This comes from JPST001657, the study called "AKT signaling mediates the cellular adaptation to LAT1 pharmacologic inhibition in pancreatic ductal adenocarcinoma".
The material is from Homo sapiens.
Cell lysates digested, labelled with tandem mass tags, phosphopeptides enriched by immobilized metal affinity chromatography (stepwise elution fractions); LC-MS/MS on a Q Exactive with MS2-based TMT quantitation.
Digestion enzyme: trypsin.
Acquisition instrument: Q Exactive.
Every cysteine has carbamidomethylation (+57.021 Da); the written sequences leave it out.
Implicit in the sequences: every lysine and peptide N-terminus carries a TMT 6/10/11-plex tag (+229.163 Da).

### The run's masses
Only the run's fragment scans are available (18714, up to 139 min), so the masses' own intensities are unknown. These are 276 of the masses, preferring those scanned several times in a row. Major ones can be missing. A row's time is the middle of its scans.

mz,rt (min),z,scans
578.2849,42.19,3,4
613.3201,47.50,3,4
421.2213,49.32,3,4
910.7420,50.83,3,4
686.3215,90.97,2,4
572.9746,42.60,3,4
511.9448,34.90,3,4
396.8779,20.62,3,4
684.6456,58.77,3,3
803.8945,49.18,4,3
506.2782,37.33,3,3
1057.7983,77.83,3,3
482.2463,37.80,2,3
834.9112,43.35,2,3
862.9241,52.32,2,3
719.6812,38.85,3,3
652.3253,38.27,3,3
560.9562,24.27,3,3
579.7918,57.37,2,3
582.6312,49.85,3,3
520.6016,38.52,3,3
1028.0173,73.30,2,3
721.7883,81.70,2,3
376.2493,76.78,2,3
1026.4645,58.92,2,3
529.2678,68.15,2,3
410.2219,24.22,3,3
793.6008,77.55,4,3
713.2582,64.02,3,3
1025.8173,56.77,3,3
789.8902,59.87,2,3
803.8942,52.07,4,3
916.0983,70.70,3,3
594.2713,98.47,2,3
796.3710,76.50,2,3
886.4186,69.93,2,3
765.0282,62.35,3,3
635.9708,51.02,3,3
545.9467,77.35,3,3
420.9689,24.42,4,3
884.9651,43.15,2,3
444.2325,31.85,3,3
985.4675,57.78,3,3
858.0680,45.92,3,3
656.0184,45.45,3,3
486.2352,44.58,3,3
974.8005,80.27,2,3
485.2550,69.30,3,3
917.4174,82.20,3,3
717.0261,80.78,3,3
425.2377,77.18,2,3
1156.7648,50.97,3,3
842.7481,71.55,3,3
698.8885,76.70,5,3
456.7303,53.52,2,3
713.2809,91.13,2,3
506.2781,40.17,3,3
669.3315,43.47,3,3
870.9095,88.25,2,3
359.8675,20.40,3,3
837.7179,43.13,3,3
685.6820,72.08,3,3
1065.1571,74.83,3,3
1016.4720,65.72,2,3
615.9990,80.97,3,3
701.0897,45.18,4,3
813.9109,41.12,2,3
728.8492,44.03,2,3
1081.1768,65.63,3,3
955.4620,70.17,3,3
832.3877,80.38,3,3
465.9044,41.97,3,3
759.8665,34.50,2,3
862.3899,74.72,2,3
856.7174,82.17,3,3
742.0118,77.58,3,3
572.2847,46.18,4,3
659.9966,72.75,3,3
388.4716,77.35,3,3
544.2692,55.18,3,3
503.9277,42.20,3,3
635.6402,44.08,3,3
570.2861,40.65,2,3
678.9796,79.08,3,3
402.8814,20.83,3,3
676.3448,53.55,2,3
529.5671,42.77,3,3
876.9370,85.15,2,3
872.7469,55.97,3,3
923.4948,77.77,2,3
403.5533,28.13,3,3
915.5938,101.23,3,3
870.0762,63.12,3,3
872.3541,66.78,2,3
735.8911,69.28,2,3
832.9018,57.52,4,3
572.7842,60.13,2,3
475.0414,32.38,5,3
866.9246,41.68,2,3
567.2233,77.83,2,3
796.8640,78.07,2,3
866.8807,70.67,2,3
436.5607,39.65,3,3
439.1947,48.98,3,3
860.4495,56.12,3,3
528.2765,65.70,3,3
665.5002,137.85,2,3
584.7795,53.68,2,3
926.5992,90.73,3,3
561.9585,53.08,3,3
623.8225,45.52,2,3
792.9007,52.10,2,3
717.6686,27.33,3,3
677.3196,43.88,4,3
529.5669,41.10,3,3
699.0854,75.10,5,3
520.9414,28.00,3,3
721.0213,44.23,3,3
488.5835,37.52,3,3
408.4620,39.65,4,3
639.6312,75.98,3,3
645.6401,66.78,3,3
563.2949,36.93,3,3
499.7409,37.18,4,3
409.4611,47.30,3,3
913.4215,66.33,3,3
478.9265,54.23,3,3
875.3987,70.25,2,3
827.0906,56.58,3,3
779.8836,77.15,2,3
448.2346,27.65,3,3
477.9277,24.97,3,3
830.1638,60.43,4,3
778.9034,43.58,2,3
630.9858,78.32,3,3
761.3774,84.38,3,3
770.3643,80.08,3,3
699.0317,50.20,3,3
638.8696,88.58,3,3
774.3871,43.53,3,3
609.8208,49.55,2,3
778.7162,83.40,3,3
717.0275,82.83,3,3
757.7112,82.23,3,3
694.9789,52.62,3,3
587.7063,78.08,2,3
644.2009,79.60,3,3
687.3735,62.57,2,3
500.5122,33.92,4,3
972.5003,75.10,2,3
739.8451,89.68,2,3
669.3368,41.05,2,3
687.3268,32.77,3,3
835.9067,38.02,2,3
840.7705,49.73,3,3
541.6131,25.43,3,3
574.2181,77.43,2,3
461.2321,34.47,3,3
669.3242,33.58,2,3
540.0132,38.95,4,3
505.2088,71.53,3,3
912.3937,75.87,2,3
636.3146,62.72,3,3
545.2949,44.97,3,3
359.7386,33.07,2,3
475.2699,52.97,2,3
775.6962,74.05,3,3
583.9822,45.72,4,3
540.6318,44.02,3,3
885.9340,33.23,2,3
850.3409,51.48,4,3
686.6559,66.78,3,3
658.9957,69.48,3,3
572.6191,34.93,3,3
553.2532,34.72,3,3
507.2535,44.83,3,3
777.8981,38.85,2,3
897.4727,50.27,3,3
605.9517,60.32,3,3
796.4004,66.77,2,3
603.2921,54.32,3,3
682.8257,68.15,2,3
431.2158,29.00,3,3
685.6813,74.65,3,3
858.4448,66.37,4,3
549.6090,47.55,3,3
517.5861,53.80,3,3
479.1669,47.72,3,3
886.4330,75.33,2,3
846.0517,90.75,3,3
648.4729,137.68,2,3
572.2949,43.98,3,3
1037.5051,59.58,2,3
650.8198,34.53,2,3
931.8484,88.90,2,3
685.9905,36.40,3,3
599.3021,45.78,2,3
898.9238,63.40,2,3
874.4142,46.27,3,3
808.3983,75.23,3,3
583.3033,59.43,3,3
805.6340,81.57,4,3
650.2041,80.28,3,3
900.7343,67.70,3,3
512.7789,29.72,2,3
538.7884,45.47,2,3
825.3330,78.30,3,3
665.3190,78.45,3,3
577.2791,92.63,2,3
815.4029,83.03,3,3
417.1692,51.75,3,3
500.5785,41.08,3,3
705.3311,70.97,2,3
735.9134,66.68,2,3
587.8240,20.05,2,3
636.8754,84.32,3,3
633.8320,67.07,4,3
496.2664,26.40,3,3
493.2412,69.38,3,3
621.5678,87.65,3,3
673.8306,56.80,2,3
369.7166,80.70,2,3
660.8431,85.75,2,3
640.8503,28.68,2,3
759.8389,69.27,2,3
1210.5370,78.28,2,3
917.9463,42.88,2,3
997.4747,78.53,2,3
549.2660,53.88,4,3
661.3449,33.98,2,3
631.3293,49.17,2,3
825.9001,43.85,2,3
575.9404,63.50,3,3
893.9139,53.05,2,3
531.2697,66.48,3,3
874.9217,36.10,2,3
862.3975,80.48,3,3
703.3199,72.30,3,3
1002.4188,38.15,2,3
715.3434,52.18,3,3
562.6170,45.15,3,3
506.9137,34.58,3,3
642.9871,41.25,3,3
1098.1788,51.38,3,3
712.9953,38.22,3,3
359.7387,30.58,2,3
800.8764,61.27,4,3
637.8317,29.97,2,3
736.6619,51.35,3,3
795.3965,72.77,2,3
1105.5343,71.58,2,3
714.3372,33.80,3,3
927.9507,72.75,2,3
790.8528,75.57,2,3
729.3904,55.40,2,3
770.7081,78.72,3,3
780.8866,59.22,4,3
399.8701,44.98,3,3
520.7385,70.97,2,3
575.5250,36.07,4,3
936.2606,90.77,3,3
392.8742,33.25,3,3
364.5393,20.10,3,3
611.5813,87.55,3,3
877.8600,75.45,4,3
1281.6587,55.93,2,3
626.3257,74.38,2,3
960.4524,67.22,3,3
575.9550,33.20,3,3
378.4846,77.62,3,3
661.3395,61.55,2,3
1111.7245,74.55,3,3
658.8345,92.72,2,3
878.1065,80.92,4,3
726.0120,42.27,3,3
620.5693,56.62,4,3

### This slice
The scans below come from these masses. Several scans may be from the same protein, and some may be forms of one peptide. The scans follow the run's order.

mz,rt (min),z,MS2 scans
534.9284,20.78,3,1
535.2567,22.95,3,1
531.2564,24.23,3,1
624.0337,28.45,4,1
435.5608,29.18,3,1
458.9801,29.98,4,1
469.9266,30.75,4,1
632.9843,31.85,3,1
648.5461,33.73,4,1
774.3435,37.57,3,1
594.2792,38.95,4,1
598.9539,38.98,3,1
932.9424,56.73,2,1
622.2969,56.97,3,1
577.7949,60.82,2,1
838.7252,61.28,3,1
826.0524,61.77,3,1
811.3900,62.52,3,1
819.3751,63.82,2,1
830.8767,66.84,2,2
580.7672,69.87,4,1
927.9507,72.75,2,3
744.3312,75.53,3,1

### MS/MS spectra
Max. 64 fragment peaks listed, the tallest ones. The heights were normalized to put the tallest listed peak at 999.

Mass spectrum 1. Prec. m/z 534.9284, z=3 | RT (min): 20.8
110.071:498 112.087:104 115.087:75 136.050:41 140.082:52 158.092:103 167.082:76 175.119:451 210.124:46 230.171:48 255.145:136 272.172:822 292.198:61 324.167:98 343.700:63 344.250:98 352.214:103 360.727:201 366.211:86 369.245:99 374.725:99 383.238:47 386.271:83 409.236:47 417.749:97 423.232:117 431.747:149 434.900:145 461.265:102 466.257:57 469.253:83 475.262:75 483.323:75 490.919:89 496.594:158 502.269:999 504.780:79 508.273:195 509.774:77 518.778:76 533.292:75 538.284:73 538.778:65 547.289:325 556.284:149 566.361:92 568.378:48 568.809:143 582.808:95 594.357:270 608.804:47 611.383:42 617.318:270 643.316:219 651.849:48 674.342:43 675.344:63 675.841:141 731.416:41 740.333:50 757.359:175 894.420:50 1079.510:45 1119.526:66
Fragment annotation:
m/z 175.119: y1+
m/z 272.172: y2+
m/z 386.271: b1+
m/z 483.323: b2+
m/z 611.383: b3+
m/z 374.725: b4++
m/z 431.747: b5++
m/z 475.262: b6++
m/z 518.778: b7++
m/z 547.289: b8++
m/z 582.808: b9++
m/z 158.092: y1-NH3+
m/z 255.145: y2-NH3+
m/z 469.253: y5-H3PO4+
m/z 556.284: y6-H3PO4+
m/z 643.316: y7-H3PO4+
m/z 757.359: y8-H3PO4+
m/z 894.420: y9-H3PO4+
m/z 1119.526: y11-H3PO4+
m/z 594.357: b3-NH3+
m/z 731.416: b4-NH3+
m/z 366.211: b4-NH3++
m/z 423.232: b5-NH3++
m/z 466.257: b6-H2O++
m/z 509.774: b7-H2O++
m/z 538.284: b8-H2O++
m/z 538.778: b8-NH3++
m/z 617.318: b10-H3PO4++
m/z 502.269: prec-H3PO4+++
m/z 110.071: imm H
m/z 112.087: imm R-NH3
m/z 230.171: whole tag
Top candidate: RPQHNSSGAS(ph)PR (0.99)

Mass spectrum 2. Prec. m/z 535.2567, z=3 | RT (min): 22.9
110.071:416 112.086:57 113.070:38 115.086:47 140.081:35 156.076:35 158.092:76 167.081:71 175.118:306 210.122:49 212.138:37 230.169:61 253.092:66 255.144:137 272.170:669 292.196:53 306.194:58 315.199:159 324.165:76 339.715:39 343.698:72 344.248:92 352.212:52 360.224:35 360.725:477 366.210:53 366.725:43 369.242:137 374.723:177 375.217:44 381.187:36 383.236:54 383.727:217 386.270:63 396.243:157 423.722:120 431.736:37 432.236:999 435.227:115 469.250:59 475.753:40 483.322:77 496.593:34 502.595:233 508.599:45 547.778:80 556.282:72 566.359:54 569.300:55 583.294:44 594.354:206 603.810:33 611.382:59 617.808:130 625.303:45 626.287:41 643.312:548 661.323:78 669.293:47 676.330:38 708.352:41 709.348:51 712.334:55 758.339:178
Compared with scan 1, this peptide measures about 0.98 Da heavier. The peaks in common include scan 1's b1+, b2+, b3+, b4++, y1+ and y2+. Shifted by that mass, divided by the ion's charge: that scan's b5++ to 432.236.
Fragment annotation:
m/z 175.118: y1+
m/z 272.170: y2+
m/z 386.270: b1+
m/z 483.322: b2+
m/z 611.382: b3+
m/z 306.194: b3++
m/z 374.723: b4++
m/z 432.236: b5++
m/z 158.092: y1-NH3+
m/z 255.144: y2-NH3+
m/z 469.250: y5-H2O+
m/z 556.282: y6-H2O+
m/z 643.312: y7-H3PO4+
m/z 758.339: y8-H3PO4+
m/z 594.354: b3-NH3+
m/z 366.210: b4-NH3++
m/z 423.722: b5-NH3++
m/z 617.808: b10-H3PO4++
m/z 502.595: prec-H3PO4+++
m/z 253.092: internal HN(deam)
m/z 110.071: imm H
m/z 112.086: imm R-NH3
m/z 230.169: whole tag
Top candidate: RPQHN(deam)S(ph)SGASPR (0.65); RPQHNSSGAS(ph)PR picked at isotope +1 (0.10)

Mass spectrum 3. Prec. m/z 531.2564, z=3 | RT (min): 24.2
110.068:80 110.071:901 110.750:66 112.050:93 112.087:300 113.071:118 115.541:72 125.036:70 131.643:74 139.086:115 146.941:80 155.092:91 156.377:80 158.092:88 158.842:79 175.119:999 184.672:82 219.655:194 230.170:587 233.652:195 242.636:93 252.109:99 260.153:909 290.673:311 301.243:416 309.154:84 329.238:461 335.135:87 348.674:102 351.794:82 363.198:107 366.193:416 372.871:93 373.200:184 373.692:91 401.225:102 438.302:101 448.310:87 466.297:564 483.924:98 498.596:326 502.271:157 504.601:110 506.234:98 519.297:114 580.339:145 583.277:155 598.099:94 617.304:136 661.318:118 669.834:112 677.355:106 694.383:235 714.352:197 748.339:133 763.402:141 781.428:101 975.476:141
Fragment annotation:
m/z 175.119: y1+
m/z 519.297: y4+
m/z 260.153: y4++
m/z 366.193: y6++
m/z 329.238: b1+
m/z 466.297: b2+
m/z 233.652: b2++
m/z 580.339: b3+
m/z 290.673: b3++
m/z 694.383: b4+
m/z 158.092: y1-NH3+
m/z 401.225: y3-NH3+
m/z 502.271: y4-NH3+
m/z 617.304: y5-NH3+
m/z 309.154: y5-NH3++
m/z 714.352: y6-NH3+
m/z 583.277: y10-H3PO4++
m/z 677.355: b4-NH3+
m/z 763.402: b5-H3PO4+
m/z 975.476: b7-H3PO4+
m/z 301.243: a1+
m/z 438.302: a2+
m/z 498.596: prec-H3PO4+++
m/z 252.109: internal HN
m/z 110.071: imm H
m/z 112.087: imm R-NH3
m/z 230.170: whole tag
Top candidate: VHNNS(ph)PDTSRR (0.99)

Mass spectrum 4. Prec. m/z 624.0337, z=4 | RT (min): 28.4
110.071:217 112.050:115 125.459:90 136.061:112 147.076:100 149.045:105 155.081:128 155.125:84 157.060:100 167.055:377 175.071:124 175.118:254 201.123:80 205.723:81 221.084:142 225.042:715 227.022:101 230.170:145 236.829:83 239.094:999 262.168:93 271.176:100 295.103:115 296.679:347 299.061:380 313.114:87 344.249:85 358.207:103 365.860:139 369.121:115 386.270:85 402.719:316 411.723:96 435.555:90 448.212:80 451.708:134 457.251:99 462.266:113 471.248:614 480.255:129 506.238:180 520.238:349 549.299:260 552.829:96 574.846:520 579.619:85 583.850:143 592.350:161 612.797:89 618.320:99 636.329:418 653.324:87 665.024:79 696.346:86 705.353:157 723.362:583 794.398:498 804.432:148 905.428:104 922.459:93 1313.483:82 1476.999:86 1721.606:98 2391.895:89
Fragment annotation:
m/z 175.118: y1+
m/z 462.266: y4+
m/z 549.299: y5+
m/z 636.329: y6+
m/z 723.362: y7+
m/z 794.398: y8+
m/z 922.459: y9+
m/z 386.270: b1+
m/z 262.168: b2++
m/z 451.708: b5++
m/z 520.238: b6++
m/z 271.176: y2-NH3+
m/z 358.207: y3-NH3+
m/z 618.320: y6-H2O+
m/z 705.353: y7-H2O+
m/z 905.428: y9-NH3+
m/z 592.350: b3-H3PO4+
m/z 296.679: b3-H3PO4++
m/z 804.432: b5-H3PO4+
m/z 402.719: b5-H3PO4++
m/z 471.248: b6-H3PO4++
m/z 147.076: internal SS-CO
m/z 155.081: internal PG
m/z 157.060: internal SS-H2O
m/z 175.071: internal SS
m/z 201.123: internal SL
m/z 110.071: imm H
m/z 230.170: whole tag
Top candidate: RHS(ph)PDHPGM(ox)GSSQASSSSSLR (0.99)

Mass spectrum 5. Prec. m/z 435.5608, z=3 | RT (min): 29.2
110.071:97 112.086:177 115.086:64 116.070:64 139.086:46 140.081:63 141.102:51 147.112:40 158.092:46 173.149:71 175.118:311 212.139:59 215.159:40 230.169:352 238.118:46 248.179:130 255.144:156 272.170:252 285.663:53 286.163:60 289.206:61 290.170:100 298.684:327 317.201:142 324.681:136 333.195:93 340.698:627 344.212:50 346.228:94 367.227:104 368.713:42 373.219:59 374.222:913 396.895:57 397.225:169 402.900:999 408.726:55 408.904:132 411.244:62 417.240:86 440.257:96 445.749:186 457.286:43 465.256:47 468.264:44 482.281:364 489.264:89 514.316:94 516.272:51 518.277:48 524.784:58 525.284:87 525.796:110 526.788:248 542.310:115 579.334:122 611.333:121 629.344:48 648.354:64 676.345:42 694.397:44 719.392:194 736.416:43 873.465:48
Fragment annotation:
m/z 175.118: y1+
m/z 272.170: y2+
m/z 298.684: y5++
m/z 317.201: b1+
m/z 374.222: b2+
m/z 542.310: b4+
m/z 158.092: y1-NH3+
m/z 255.144: y2-NH3+
m/z 411.244: y3-NH3+
m/z 482.281: y4-NH3+
m/z 579.334: y5-NH3+
m/z 290.170: y5-NH3++
m/z 333.195: y6-H3PO4++
m/z 736.416: y7-H3PO4+
m/z 368.713: y7-H3PO4++
m/z 417.240: y8-H3PO4++
m/z 445.749: y9-H3PO4++
m/z 611.333: b5-H3PO4+
m/z 468.264: b8-H3PO4++
m/z 289.206: a1+
m/z 346.228: a2+
m/z 514.316: a4+
m/z 402.900: prec-H3PO4+++
m/z 112.086: imm R-NH3
m/z 230.169: whole tag
Top candidate: SGPAS(ph)PARPR (0.99)

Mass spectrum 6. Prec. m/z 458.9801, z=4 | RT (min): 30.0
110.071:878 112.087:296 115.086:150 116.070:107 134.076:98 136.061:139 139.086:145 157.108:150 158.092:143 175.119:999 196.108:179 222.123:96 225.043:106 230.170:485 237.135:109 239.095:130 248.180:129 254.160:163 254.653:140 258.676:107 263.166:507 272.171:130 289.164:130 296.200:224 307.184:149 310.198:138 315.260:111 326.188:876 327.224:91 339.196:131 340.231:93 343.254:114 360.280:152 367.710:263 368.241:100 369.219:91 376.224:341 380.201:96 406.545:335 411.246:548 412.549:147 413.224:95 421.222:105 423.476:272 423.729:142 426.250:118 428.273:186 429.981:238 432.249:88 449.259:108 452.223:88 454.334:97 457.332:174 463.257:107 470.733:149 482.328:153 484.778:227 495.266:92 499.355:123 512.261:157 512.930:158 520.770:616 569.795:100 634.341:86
Fragment annotation:
m/z 175.119: y1+
m/z 428.273: y3+
m/z 263.166: y4++
m/z 343.254: b1+
m/z 499.355: b2+
m/z 376.224: b4++
m/z 463.257: b6++
m/z 520.770: b7++
m/z 157.108: y1-H2O+
m/z 158.092: y1-NH3+
m/z 411.246: y3-NH3+
m/z 254.653: y4-NH3++
m/z 482.328: b2-NH3+
m/z 310.198: b3-NH3++
m/z 367.710: b4-NH3++
m/z 512.261: b7-NH3++
m/z 315.260: a1+
m/z 254.160: internal PR
m/z 110.071: imm H
m/z 112.087: imm R-NH3
m/z 230.170: whole tag
Top candidate: IRHDSSDTS(ph)PPRR (0.85); IRHDSSDT(ph)SPPRR (0.10)

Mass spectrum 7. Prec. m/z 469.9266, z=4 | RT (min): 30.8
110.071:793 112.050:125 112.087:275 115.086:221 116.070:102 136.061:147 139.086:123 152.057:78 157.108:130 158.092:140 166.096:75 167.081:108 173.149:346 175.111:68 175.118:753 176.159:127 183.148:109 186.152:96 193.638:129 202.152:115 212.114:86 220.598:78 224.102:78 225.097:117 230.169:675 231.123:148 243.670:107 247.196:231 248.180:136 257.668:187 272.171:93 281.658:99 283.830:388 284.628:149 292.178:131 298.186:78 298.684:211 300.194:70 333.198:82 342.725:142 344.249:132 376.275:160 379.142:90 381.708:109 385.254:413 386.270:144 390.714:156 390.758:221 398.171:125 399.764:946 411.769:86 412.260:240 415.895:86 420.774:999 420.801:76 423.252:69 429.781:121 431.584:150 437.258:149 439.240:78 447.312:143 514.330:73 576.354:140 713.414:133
Fragment annotation: no ion series assigned
Top candidate: unidentified

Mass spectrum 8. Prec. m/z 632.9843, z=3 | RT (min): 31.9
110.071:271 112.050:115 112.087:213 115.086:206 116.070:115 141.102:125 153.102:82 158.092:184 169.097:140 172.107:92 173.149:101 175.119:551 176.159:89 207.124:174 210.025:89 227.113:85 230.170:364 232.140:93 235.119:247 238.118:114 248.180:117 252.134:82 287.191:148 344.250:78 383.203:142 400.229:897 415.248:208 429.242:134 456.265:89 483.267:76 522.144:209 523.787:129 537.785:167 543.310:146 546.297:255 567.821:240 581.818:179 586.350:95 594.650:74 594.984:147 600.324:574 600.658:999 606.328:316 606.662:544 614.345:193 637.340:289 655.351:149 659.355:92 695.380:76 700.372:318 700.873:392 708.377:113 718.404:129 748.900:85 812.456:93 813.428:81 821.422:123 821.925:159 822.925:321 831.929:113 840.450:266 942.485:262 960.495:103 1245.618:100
Fragment annotation:
m/z 175.119: y1+
m/z 232.140: y2+
m/z 400.229: y4+
m/z 287.191: b1+
m/z 415.248: b2+
m/z 543.310: b4+
m/z 614.345: b5+
m/z 429.242: b7++
m/z 546.297: b9++
m/z 581.818: b10++
m/z 158.092: y1-NH3+
m/z 383.203: y4-NH3+
m/z 483.267: y5-H3PO4+
m/z 637.340: y7-H3PO4+
m/z 708.377: y8-H3PO4+
m/z 942.485: y10-H3PO4+
m/z 840.450: b7-NH3+
m/z 537.785: b9-NH3++
m/z 700.372: b13-H3PO4++
m/z 748.900: b14-H3PO4++
m/z 586.350: a5+
m/z 600.324: prec-H3PO4+++
m/z 141.102: internal AP-CO
m/z 169.097: internal AP
m/z 207.124: internal PH-CO
m/z 235.119: internal PH
m/z 110.071: imm H
m/z 112.087: imm R-NH3
m/z 230.170: whole tag
m/z 600.658: prec-H3PO4+++ isotope
m/z 700.873: b13-H3PO4++ isotope
Top candidate: GQAGASRPHAPGT(ph)PAGR (0.99)

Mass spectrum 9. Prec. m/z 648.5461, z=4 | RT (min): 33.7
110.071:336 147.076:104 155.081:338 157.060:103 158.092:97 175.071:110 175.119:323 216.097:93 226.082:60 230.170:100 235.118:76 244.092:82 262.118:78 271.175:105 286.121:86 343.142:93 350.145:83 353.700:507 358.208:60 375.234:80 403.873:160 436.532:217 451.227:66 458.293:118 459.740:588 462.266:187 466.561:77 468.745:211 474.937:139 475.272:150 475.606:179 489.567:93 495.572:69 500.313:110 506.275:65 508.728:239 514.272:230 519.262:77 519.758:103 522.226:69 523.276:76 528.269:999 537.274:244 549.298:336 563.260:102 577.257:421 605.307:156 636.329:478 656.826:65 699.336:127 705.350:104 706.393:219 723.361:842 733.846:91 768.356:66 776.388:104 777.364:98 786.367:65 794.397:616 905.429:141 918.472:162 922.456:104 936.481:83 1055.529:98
Relative to scan 4, this peptide measures about 98.05 Da heavier. Shared peaks include that scan's y1+, y4+, y5+, y6+, y7+, y8+ and y9+.
Fragment annotation:
m/z 175.119: y1+
m/z 375.234: y3+
m/z 462.266: y4+
m/z 549.298: y5+
m/z 636.329: y6+
m/z 723.361: y7+
m/z 794.397: y8+
m/z 922.456: y9+
m/z 500.313: b2+
m/z 508.728: b6++
m/z 577.257: b7++
m/z 436.532: b9+++
m/z 158.092: y1-NH3+
m/z 271.175: y2-NH3+
m/z 358.208: y3-NH3+
m/z 705.350: y7-H2O+
m/z 776.388: y8-H2O+
m/z 905.429: y9-NH3+
m/z 706.393: b4-H3PO4+
m/z 353.700: b4-H3PO4++
m/z 918.472: b6-H3PO4+
m/z 459.740: b6-H3PO4++
m/z 1055.529: b7-H3PO4+
m/z 528.269: b7-H3PO4++
m/z 605.307: b9-H3PO4++
m/z 699.336: b11-H3PO4++
m/z 147.076: internal SS-CO
m/z 155.081: internal PG
m/z 157.060: internal SS-H2O
m/z 175.071: internal SS
m/z 216.097: internal SQ
m/z 235.118: internal HP
m/z 286.121: internal PGM
m/z 343.142: internal PGMG
m/z 350.145: internal PDH
m/z 110.071: imm H
m/z 230.170: whole tag
Top candidate: NRHS(ph)PDHPGMGSSQASSSSSLR (0.99)

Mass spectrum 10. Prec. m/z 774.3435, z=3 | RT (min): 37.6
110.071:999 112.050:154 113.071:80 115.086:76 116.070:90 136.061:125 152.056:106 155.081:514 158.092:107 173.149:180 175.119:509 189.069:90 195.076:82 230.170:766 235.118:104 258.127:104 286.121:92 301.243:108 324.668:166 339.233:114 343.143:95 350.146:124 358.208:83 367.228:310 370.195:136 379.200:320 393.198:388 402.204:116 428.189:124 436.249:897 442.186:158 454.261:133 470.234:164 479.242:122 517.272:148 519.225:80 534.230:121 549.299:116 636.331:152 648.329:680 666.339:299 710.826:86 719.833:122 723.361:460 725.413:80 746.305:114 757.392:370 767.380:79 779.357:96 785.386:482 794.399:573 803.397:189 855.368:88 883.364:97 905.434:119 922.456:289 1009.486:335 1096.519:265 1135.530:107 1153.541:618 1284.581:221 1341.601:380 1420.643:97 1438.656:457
Compared with scan 9, this peptide measures about 270.15 Da lighter. Recurring here: that scan's y1+, y5+, y6+, y7+, y8+ and y9+. Shifted by that mass, divided by the ion's charge: scan 9's b7++ to 442.186 (b5++ here).
Fragment annotation:
m/z 175.119: y1+
m/z 549.299: y5+
m/z 636.331: y6+
m/z 723.361: y7+
m/z 794.399: y8+
m/z 922.456: y9+
m/z 1009.486: y10+
m/z 1096.519: y11+
m/z 1153.541: y12+
m/z 1284.581: y13+
m/z 1341.601: y14+
m/z 1438.656: y15+
m/z 719.833: y15++
m/z 367.228: b1+
m/z 534.230: b2+
m/z 746.305: b4+
m/z 883.364: b5+
m/z 442.186: b5++
m/z 519.225: b7++
m/z 158.092: y1-NH3+
m/z 358.208: y3-NH3+
m/z 905.434: y9-NH3+
m/z 1135.530: y12-H2O+
m/z 1420.643: y15-H2O+
m/z 710.826: y15-H2O++
m/z 779.357: y16-H2O++
m/z 436.249: b2-H3PO4+
m/z 648.329: b4-H3PO4+
m/z 324.668: b4-H3PO4++
m/z 785.386: b5-H3PO4+
m/z 393.198: b5-H3PO4++
m/z 470.234: b7-H3PO4++
m/z 339.233: a1+
m/z 855.368: a5+
m/z 155.081: internal PG
m/z 189.069: internal GM
m/z 235.118: internal HP
m/z 286.121: internal PGM
m/z 343.143: internal PGMG
m/z 350.146: internal PDH
m/z 110.071: imm H
m/z 230.170: whole tag
Top candidate: HS(ph)PDHPGMGSSQASSSSSLR (0.99)

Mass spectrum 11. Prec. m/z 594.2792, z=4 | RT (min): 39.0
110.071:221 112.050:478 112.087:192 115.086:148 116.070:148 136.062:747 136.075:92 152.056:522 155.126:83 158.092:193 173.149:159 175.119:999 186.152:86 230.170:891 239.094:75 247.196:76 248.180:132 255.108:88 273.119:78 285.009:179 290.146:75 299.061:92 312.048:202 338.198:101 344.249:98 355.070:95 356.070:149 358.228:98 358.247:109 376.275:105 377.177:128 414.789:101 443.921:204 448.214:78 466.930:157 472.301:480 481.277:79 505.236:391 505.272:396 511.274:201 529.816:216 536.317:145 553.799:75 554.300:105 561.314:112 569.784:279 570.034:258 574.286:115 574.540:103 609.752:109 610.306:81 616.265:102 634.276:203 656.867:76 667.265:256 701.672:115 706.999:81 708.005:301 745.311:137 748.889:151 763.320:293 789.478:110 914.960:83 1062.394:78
Fragment annotation:
m/z 175.119: y1+
m/z 290.146: y2+
m/z 377.177: y3+
m/z 448.214: y4+
m/z 505.236: y5+
m/z 634.276: y6+
m/z 763.320: y7+
m/z 358.228: b1+
m/z 358.247: b2++
m/z 414.789: b3++
m/z 472.301: b4++
m/z 529.816: b5++
m/z 443.921: b7+++
m/z 158.092: y1-NH3+
m/z 273.119: y2-NH3+
m/z 616.265: y6-H2O+
m/z 745.311: y7-H2O+
m/z 1062.394: y10-H3PO4+
m/z 609.752: y11-H3PO4++
m/z 667.265: y12-H3PO4++
m/z 656.867: b7-NH3++
m/z 914.960: b12-H3PO4++
m/z 569.784: prec-H3PO4++++
m/z 112.087: imm R-NH3
m/z 230.170: whole tag
m/z 570.034: prec-H3PO4++++ isotope
Top candidate: QKIDDRDS(ph)DEEGASDR (0.99)

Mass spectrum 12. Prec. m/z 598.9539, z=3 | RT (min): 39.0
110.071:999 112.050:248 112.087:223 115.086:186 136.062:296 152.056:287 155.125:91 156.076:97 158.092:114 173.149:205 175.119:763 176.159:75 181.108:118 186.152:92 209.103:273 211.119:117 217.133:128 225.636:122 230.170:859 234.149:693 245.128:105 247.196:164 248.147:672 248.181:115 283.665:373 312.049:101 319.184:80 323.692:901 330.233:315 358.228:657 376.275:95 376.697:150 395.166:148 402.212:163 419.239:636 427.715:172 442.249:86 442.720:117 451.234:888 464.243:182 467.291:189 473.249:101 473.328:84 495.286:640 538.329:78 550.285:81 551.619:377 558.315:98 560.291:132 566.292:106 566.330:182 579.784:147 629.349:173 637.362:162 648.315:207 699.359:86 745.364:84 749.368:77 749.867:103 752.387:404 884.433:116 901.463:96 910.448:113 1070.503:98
Fragment annotation:
m/z 175.119: y1+
m/z 419.239: y3+
m/z 323.692: y5++
m/z 358.228: b1+
m/z 495.286: b2+
m/z 248.147: b2++
m/z 283.665: b3++
m/z 637.362: b4+
m/z 319.184: b4++
m/z 752.387: b5+
m/z 376.697: b5++
m/z 158.092: y1-NH3+
m/z 402.212: y3-NH3+
m/z 558.315: y4-NH3+
m/z 629.349: y5-NH3+
m/z 473.249: y8-H3PO4++
m/z 330.233: a1+
m/z 467.291: a2+
m/z 538.329: a3+
m/z 566.292: prec-H3PO4+++
m/z 181.108: internal HA-CO
m/z 209.103: internal HA
m/z 217.133: internal PF-CO
m/z 245.128: internal PF
m/z 395.166: internal HAAD
m/z 110.071: imm H
m/z 112.087: imm R-NH3
m/z 230.170: whole tag
Top candidate: QHAADT(ph)SEARPFR (0.65); QHAADTS(ph)EARPFR (0.35)

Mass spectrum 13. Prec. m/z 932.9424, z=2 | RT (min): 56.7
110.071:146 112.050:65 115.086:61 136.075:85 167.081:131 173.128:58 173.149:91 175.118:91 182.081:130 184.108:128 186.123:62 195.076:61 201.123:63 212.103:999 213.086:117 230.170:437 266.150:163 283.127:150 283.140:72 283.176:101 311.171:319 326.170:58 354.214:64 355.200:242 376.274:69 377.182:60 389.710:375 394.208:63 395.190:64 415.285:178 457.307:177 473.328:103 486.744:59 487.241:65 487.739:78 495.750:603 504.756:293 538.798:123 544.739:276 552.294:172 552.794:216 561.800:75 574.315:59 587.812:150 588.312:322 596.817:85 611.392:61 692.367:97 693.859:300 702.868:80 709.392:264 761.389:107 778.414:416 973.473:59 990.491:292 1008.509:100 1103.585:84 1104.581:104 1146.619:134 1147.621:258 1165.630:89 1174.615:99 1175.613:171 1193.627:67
Fragment annotation:
m/z 182.081: y1+
m/z 283.127: y2+
m/z 457.307: b2+
m/z 709.392: b4+
m/z 544.739: b7++
m/z 692.367: b4-NH3+
m/z 778.414: b5-H3PO4+
m/z 990.491: b7-H3PO4+
m/z 495.750: b7-H3PO4++
m/z 1103.585: b8-H3PO4+
m/z 552.294: b8-H3PO4++
m/z 1174.615: b9-H3PO4+
m/z 587.812: b9-H3PO4++
m/z 283.140: internal APN
m/z 311.171: internal PNV
m/z 326.170: internal PDL
m/z 110.071: imm H
m/z 136.075: imm Y
m/z 230.170: whole tag
m/z 552.794: b8-H3PO4++ isotope
m/z 1104.581: b8-H3PO4+ isotope
Top candidate: ARHDS(ph)PDLAPNVTY (0.99)

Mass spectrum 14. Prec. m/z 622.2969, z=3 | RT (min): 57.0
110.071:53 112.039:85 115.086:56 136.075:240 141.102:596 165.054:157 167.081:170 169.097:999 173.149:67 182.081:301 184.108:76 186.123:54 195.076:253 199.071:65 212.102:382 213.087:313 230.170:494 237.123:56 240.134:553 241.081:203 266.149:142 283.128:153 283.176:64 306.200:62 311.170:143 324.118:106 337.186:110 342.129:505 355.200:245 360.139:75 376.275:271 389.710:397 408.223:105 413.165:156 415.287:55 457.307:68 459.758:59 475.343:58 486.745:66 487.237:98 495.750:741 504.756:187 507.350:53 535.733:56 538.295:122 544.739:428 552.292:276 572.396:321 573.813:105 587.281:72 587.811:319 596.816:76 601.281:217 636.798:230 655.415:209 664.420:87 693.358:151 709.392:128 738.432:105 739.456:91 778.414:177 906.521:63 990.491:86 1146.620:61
Same neutral mass as scan 13, at another charge and at about the same time. The peaks in common include scan 13's b2+, b4+, b7++, y1+ and y2+.
Fragment annotation:
m/z 182.081: y1+
m/z 283.128: y2+
m/z 457.307: b2+
m/z 709.392: b4+
m/z 355.200: b4++
m/z 544.739: b7++
m/z 601.281: b8++
m/z 636.798: b9++
m/z 778.414: b5-H3PO4+
m/z 389.710: b5-H3PO4++
m/z 990.491: b7-H3PO4+
m/z 495.750: b7-H3PO4++
m/z 535.733: b7-H2O++
m/z 552.292: b8-H3PO4++
m/z 587.811: b9-H3PO4++
m/z 693.358: b11-H3PO4++
m/z 311.170: internal PNV
m/z 110.071: imm H
m/z 136.075: imm Y
m/z 230.170: whole tag
Top candidate: ARHDS(ph)PDLAPNVTY (0.99)

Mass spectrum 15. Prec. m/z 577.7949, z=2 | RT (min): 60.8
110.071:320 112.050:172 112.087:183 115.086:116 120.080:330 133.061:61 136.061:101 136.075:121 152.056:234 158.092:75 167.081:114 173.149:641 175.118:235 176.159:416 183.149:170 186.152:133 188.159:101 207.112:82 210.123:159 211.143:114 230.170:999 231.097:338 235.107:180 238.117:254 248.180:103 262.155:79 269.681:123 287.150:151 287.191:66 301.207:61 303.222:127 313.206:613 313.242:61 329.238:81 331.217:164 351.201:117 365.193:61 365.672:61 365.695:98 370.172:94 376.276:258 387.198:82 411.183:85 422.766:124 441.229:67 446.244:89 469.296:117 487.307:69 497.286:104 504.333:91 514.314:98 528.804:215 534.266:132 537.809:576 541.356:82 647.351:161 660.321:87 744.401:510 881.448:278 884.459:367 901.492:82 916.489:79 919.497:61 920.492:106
Fragment annotation:
m/z 231.097: y2+
m/z 387.198: y3+
m/z 534.266: y4+
m/z 647.351: y5+
m/z 744.401: y6+
m/z 411.183: b1+
m/z 370.172: y3-NH3+
m/z 528.804: prec-H3PO4++
m/z 112.087: imm R-NH3
m/z 120.080: imm F
m/z 230.170: whole tag
Top candidate: T(ph)PIFRPD (0.99)

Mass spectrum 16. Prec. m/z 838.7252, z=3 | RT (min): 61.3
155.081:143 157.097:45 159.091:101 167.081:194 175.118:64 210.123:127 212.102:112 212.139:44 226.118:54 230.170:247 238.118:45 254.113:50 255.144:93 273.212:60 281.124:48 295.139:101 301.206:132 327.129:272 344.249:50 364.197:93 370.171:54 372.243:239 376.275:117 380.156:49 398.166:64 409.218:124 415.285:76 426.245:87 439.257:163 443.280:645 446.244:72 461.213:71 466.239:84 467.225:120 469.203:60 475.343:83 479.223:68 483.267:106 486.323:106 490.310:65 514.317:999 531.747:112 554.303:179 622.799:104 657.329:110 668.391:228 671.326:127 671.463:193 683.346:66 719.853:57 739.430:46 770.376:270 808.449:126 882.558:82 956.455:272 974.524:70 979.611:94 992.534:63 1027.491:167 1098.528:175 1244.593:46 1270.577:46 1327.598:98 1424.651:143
Fragment annotation:
m/z 175.118: y1+
m/z 426.245: y4+
m/z 483.267: y5+
m/z 554.303: y6+
m/z 683.346: y7+
m/z 770.376: y8+
m/z 956.455: y9+
m/z 1027.491: y10+
m/z 1098.528: y11+
m/z 1270.577: y13+
m/z 1327.598: y14+
m/z 1424.651: y15+
m/z 301.206: b1+
m/z 372.243: b2+
m/z 443.280: b3+
m/z 514.317: b4+
m/z 668.391: b6+
m/z 739.430: b7+
m/z 1244.593: b12+
m/z 255.144: y2-NH3+
m/z 409.218: y4-NH3+
m/z 466.239: y5-NH3+
m/z 808.449: b8-H3PO4+
m/z 992.534: b10-H3PO4+
m/z 273.212: a1+
m/z 344.249: a2+
m/z 415.285: a3+
m/z 486.323: a4+
m/z 155.081: internal PG
m/z 212.102: internal PGG
m/z 226.118: internal APG
m/z 327.129: internal PGGD
m/z 398.166: internal PGGDA
m/z 469.203: internal PGGDAA
m/z 159.091: imm W
m/z 230.170: whole tag
Top candidate: AAAAPGAS(ph)PSPGGDAAWSEAGPGPR (0.70); AAAAPGASPS(ph)PGGDAAWSEAGPGPR (0.25)

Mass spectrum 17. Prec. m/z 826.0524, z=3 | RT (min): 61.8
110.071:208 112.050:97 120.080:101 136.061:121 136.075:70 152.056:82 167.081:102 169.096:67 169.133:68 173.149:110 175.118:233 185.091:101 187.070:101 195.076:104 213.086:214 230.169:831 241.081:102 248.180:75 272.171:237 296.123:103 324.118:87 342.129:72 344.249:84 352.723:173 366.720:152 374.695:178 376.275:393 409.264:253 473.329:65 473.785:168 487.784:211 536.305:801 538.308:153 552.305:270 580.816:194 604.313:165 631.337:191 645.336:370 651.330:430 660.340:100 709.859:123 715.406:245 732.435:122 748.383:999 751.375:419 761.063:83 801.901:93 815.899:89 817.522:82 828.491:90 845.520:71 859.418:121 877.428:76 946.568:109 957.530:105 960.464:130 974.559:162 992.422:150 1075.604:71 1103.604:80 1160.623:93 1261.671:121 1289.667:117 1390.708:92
Fragment annotation:
m/z 376.275: y1+
m/z 536.305: y2+
m/z 651.330: y3+
m/z 748.383: y4+
m/z 374.695: y4++
m/z 877.428: y5+
m/z 732.435: b4+
m/z 366.720: b4++
m/z 845.520: b5+
m/z 974.559: b6+
m/z 487.784: b6++
m/z 1103.604: b7+
m/z 552.305: b7++
m/z 1160.623: b8+
m/z 580.816: b8++
m/z 1289.667: b9+
m/z 645.336: b9++
m/z 709.859: b10++
m/z 859.418: y5-H2O+
m/z 960.464: y6-H3PO4+
m/z 715.406: b4-NH3+
m/z 828.491: b5-NH3+
m/z 957.530: b6-NH3+
m/z 751.375: b11-H3PO4++
m/z 815.899: b12-H3PO4++
m/z 817.522: a5+
m/z 946.568: a6+
m/z 1075.604: a7+
m/z 1261.671: a9+
m/z 185.091: internal PD-CO
m/z 187.070: internal EG
m/z 213.086: internal PD
m/z 324.118: internal EPD-H2O
m/z 342.129: internal EPD
m/z 120.080: imm F
m/z 230.169: whole tag
Top candidate: RAFQLEEGEET(ph)EPDCK (0.99)

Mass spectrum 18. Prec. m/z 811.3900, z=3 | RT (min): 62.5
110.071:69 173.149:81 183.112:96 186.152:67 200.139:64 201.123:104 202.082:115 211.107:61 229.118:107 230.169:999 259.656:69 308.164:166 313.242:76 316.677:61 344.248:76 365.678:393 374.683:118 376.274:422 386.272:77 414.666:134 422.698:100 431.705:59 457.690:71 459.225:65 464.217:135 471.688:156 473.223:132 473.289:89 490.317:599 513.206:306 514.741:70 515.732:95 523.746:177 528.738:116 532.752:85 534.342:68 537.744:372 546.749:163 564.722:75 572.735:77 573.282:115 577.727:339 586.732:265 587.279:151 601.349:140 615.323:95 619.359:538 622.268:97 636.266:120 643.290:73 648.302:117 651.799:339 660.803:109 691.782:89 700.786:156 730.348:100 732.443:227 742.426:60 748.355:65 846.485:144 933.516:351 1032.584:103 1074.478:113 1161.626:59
Fragment annotation:
m/z 376.274: y1+
m/z 490.317: y2+
m/z 619.359: y3+
m/z 732.443: y4+
m/z 846.485: y5+
m/z 933.516: y6+
m/z 1032.584: y7+
m/z 1161.626: y8+
m/z 386.272: b1+
m/z 414.666: b4++
m/z 471.688: b5++
m/z 586.732: b7++
m/z 636.266: b8++
m/z 700.786: b9++
m/z 473.289: y2-NH3+
m/z 601.349: y3-H2O+
m/z 615.323: b3-H3PO4+
m/z 308.164: b3-H3PO4++
m/z 730.348: b4-H3PO4+
m/z 365.678: b4-H3PO4++
m/z 422.698: b5-H3PO4++
m/z 473.223: b6-H3PO4++
m/z 513.206: b6-H2O++
m/z 1074.478: b7-H3PO4+
m/z 537.744: b7-H3PO4++
m/z 577.727: b7-H2O++
m/z 587.279: b8-H3PO4++
m/z 651.799: b9-H3PO4++
m/z 691.782: b9-H2O++
m/z 201.123: internal EV-CO
m/z 202.082: internal SN
m/z 211.107: internal EV-H2O
m/z 229.118: internal EV
m/z 230.169: whole tag
Top candidate: RCS(ph)DNTEVEVSNLENK (0.99)

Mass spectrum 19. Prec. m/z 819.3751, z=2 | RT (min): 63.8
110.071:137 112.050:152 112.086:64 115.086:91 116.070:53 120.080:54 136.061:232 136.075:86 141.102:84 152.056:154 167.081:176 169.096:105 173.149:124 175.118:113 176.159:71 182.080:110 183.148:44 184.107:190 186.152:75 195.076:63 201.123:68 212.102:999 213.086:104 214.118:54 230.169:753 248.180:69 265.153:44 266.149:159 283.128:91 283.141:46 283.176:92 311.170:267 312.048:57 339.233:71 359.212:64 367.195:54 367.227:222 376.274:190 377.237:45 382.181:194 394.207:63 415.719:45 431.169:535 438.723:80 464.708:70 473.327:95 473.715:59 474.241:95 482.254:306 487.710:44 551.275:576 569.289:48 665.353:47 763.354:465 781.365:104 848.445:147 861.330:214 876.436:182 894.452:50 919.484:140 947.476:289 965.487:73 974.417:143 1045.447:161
Compared with scan 14, this peptide measures about 227.13 Da lighter. The peaks in common include scan 14's y1+ and y2+. Moved by the same mass, divided by the ion's charge: that scan's b4+ to 482.254 (b2+ here), b8++ to 487.710 (b6++ here).
Fragment annotation:
m/z 182.080: y1+
m/z 283.128: y2+
m/z 367.227: b1+
m/z 482.254: b2+
m/z 861.330: b5+
m/z 974.417: b6+
m/z 487.710: b6++
m/z 1045.447: b7+
m/z 551.275: b3-H3PO4+
m/z 763.354: b5-H3PO4+
m/z 876.436: b6-H3PO4+
m/z 438.723: b6-H3PO4++
m/z 947.476: b7-H3PO4+
m/z 474.241: b7-H3PO4++
m/z 339.233: a1+
m/z 283.141: internal APN
m/z 311.170: internal PNV
m/z 110.071: imm H
m/z 136.075: imm Y
m/z 230.169: whole tag
Top candidate: HDS(ph)PDLAPNVTY (0.99)

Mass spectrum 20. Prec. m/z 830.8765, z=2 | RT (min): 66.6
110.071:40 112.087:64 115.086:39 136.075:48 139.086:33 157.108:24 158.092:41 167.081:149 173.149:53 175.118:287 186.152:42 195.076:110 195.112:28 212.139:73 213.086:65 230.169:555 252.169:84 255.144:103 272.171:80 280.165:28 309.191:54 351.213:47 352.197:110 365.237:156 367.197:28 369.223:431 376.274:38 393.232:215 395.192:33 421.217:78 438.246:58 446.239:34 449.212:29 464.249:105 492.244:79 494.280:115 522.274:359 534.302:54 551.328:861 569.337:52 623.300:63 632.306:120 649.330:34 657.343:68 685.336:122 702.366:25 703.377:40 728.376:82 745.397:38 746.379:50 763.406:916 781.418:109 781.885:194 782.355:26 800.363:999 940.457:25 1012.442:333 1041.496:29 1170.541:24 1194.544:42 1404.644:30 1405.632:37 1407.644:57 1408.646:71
Fragment annotation:
m/z 175.118: y1+
m/z 272.171: y2+
m/z 369.223: y3+
m/z 393.232: b1+
m/z 522.274: b2+
m/z 685.336: b3+
m/z 800.363: b4+
m/z 1012.442: b6+
m/z 157.108: y1-H2O+
m/z 158.092: y1-NH3+
m/z 255.144: y2-NH3+
m/z 351.213: y3-H2O+
m/z 352.197: y3-NH3+
m/z 438.246: y4-H3PO4+
m/z 551.328: y5-H3PO4+
m/z 763.406: y7-H3PO4+
m/z 1041.496: y9-H3PO4+
m/z 1170.541: y10-H3PO4+
m/z 782.355: b4-H2O+
m/z 1194.544: b8-H3PO4+
m/z 365.237: a1+
m/z 494.280: a2+
m/z 657.343: a3+
m/z 781.885: prec-H3PO4++
m/z 195.112: internal PP
m/z 213.086: internal DP
m/z 112.087: imm R-NH3
m/z 136.075: imm Y
m/z 230.169: whole tag
Top candidate: YEYDPDIS(ph)PPR (0.99)

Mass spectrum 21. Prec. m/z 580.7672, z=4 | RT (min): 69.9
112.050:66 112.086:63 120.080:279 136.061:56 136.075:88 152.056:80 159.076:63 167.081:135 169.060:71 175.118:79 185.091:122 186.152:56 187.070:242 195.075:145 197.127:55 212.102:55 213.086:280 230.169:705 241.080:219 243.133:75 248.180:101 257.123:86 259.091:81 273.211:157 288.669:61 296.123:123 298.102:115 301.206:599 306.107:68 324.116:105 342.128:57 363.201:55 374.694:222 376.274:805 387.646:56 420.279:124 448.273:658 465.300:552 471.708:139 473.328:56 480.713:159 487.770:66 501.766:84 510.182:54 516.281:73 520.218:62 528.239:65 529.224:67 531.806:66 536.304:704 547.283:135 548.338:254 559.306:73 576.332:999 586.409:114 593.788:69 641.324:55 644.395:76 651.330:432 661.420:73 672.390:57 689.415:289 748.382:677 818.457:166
Compared with scan 17, the neutral mass is about 156.10 Da lighter. Recurring here: that scan's y1+, y2+, y3+, y4+ and y4++. Moved by the same mass: that scan's b4+ to 576.332 (b3+ here), b5+ to 689.415 (b4+ here), b6+ to 818.457 (b5+ here).
Fragment annotation:
m/z 376.274: y1+
m/z 536.304: y2+
m/z 651.330: y3+
m/z 748.382: y4+
m/z 374.694: y4++
m/z 301.206: b1+
m/z 448.273: b2+
m/z 576.332: b3+
m/z 689.415: b4+
m/z 818.457: b5+
m/z 559.306: b3-NH3+
m/z 672.390: b4-NH3+
m/z 273.211: a1+
m/z 420.279: a2+
m/z 548.338: a3+
m/z 661.420: a4+
m/z 159.076: internal EG-CO
m/z 169.060: internal EG-H2O
m/z 185.091: internal PD-CO
m/z 187.070: internal EG
m/z 213.086: internal PD
m/z 241.080: internal EE-H2O
m/z 243.133: internal LE
m/z 259.091: internal EE
m/z 324.116: internal EPD-H2O
m/z 342.128: internal EPD
m/z 120.080: imm F
m/z 230.169: whole tag
Top candidate: AFQLEEGEET(ph)EPDCK (0.99)

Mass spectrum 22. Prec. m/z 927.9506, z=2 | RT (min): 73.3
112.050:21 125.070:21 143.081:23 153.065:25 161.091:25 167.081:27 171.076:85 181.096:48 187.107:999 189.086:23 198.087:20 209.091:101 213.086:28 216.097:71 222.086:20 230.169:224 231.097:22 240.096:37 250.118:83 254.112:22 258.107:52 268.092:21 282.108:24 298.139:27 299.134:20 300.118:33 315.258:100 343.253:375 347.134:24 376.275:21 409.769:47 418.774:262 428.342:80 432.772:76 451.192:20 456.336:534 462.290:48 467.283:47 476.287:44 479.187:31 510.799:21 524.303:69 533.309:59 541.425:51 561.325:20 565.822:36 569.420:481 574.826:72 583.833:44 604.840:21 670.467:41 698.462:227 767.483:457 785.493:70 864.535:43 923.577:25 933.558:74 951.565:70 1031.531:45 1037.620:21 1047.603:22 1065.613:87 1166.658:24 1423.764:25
Fragment annotation:
m/z 187.107: y2+
m/z 343.253: b1+
m/z 456.336: b2+
m/z 569.420: b3+
m/z 698.462: b4+
m/z 298.139: y3-H2O+
m/z 767.483: b5-H3PO4+
m/z 864.535: b6-H3PO4+
m/z 951.565: b7-H3PO4+
m/z 1031.531: b7-H2O+
m/z 1065.613: b8-H3PO4+
m/z 1166.658: b9-H3PO4+
m/z 315.258: a1+
m/z 428.342: a2+
m/z 541.425: a3+
m/z 670.467: a4+
m/z 161.091: internal TS-CO
m/z 171.076: internal TS-H2O
m/z 189.086: internal TS
m/z 198.087: internal NT-H2O
m/z 213.086: internal TE-H2O
m/z 216.097: internal NT
m/z 231.097: internal TE
m/z 299.134: internal PSN
m/z 230.169: whole tag
Top candidate: LIIES(ph)PSNTSSTEPA (0.95)

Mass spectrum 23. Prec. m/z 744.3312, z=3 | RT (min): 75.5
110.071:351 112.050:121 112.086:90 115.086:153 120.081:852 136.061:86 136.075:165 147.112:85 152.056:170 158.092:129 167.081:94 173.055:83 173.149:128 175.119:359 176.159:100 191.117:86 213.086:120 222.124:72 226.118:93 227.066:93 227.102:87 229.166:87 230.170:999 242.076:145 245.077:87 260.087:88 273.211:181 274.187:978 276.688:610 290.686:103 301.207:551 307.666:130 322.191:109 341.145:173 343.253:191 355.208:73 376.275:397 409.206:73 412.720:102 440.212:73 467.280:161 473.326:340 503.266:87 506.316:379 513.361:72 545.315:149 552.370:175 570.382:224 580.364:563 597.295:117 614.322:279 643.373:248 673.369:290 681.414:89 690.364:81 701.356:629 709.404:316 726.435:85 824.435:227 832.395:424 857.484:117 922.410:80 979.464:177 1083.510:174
Fragment annotation:
m/z 175.119: y1+
m/z 274.187: y2+
m/z 614.322: y5+
m/z 307.666: y5++
m/z 701.356: y6+
m/z 832.395: y7+
m/z 979.464: y8+
m/z 301.207: b1+
m/z 922.410: b6+
m/z 158.092: y1-NH3+
m/z 597.295: y5-NH3+
m/z 467.280: b3-H3PO4+
m/z 580.364: b4-H3PO4+
m/z 709.404: b5-H3PO4+
m/z 824.435: b6-H3PO4+
m/z 1083.510: b9-H3PO4+
m/z 273.211: a1+
m/z 173.055: internal DG
m/z 226.118: internal PQ
m/z 227.066: internal ED-H2O
m/z 242.076: internal DGS-H2O
m/z 245.077: internal ED
m/z 260.087: internal DGS
m/z 341.145: internal PQD
m/z 440.212: internal PQDV
m/z 112.086: imm R-NH3
m/z 120.081: imm F
m/z 230.170: whole tag
Top candidate: APS(ph)LEDGSDAFMSPQDVR (0.99)

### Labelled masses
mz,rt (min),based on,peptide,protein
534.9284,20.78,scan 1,RPQHNSSGAS(ph)PR,BUD13
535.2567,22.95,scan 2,RPQHN(deam)S(ph)SGASPR (uncertain),"BUD13, if the peptide is right"
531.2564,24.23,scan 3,VHNNS(ph)PDTSRR,BUD13
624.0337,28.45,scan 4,RHS(ph)PDHPGM(ox)GSSQASSSSSLR,MED19
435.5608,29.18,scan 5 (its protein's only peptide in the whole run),SGPAS(ph)PARPR,ATAD2 (rests on one peptide)
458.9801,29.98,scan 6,IRHDSSDTS(ph)PPRR (site uncertain),BUD13
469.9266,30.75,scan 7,not assigned,-
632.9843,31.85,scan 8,GQAGASRPHAPGT(ph)PAGR,a variant or close relative of DDX54
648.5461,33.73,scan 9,NRHS(ph)PDHPGMGSSQASSSSSLR,MED19
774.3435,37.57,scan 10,HS(ph)PDHPGMGSSQASSSSSLR,MED19
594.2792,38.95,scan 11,QKIDDRDS(ph)DEEGASDR,DDX54
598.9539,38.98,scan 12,QHAADT(ph)SEARPFR (site uncertain),SPATS2L
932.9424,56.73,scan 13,ARHDS(ph)PDLAPNVTY,BUD13
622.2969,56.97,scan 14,ARHDS(ph)PDLAPNVTY,BUD13
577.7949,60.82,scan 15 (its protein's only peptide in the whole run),T(ph)PIFRPD,CHIC2 (rests on one peptide)
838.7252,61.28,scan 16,AAAAPGAS(ph)PSPGGDAAWSEAGPGPR (site uncertain),MSH6
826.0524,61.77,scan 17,RAFQLEEGEET(ph)EPDCK,COIL
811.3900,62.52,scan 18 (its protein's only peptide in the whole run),RCS(ph)DNTEVEVSNLENK,ANLN (rests on one peptide)
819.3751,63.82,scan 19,HDS(ph)PDLAPNVTY,BUD13
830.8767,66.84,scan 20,YEYDPDIS(ph)PPR,BUD13
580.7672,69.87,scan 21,AFQLEEGEET(ph)EPDCK,COIL
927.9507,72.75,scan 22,LIIES(ph)PSNTSSTEPA,COIL
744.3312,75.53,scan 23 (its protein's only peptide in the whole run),APS(ph)LEDGSDAFMSPQDVR,SLC43A1 (rests on one peptide)

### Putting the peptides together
- Scans 1, 3, 6, 13, 14, 19 and 20: 6 peptides of BUD13 homolog (BUD13, Q9BRD0). These scans cover residues 180-192, 205-216, 244-254, 267-280 and 318-328 of its 619 residues. Scan 2 may belong here too.
- Scans 4, 9 and 10: 3 peptides of Mediator of RNA polymerase II transcription subunit 19 (MED19, A0JLT2). These scans cover residues 223-244 of its 244 residues.
- Scans 8 and 11: 2 peptides of ATP-dependent RNA helicase DDX54 (DDX54, Q8TDD1) or of its close relatives.
- Scans 17, 21 and 22: 3 peptides of Coilin (COIL, P38432). These scans cover residues 112-127 and 562-576 of its 576 residues.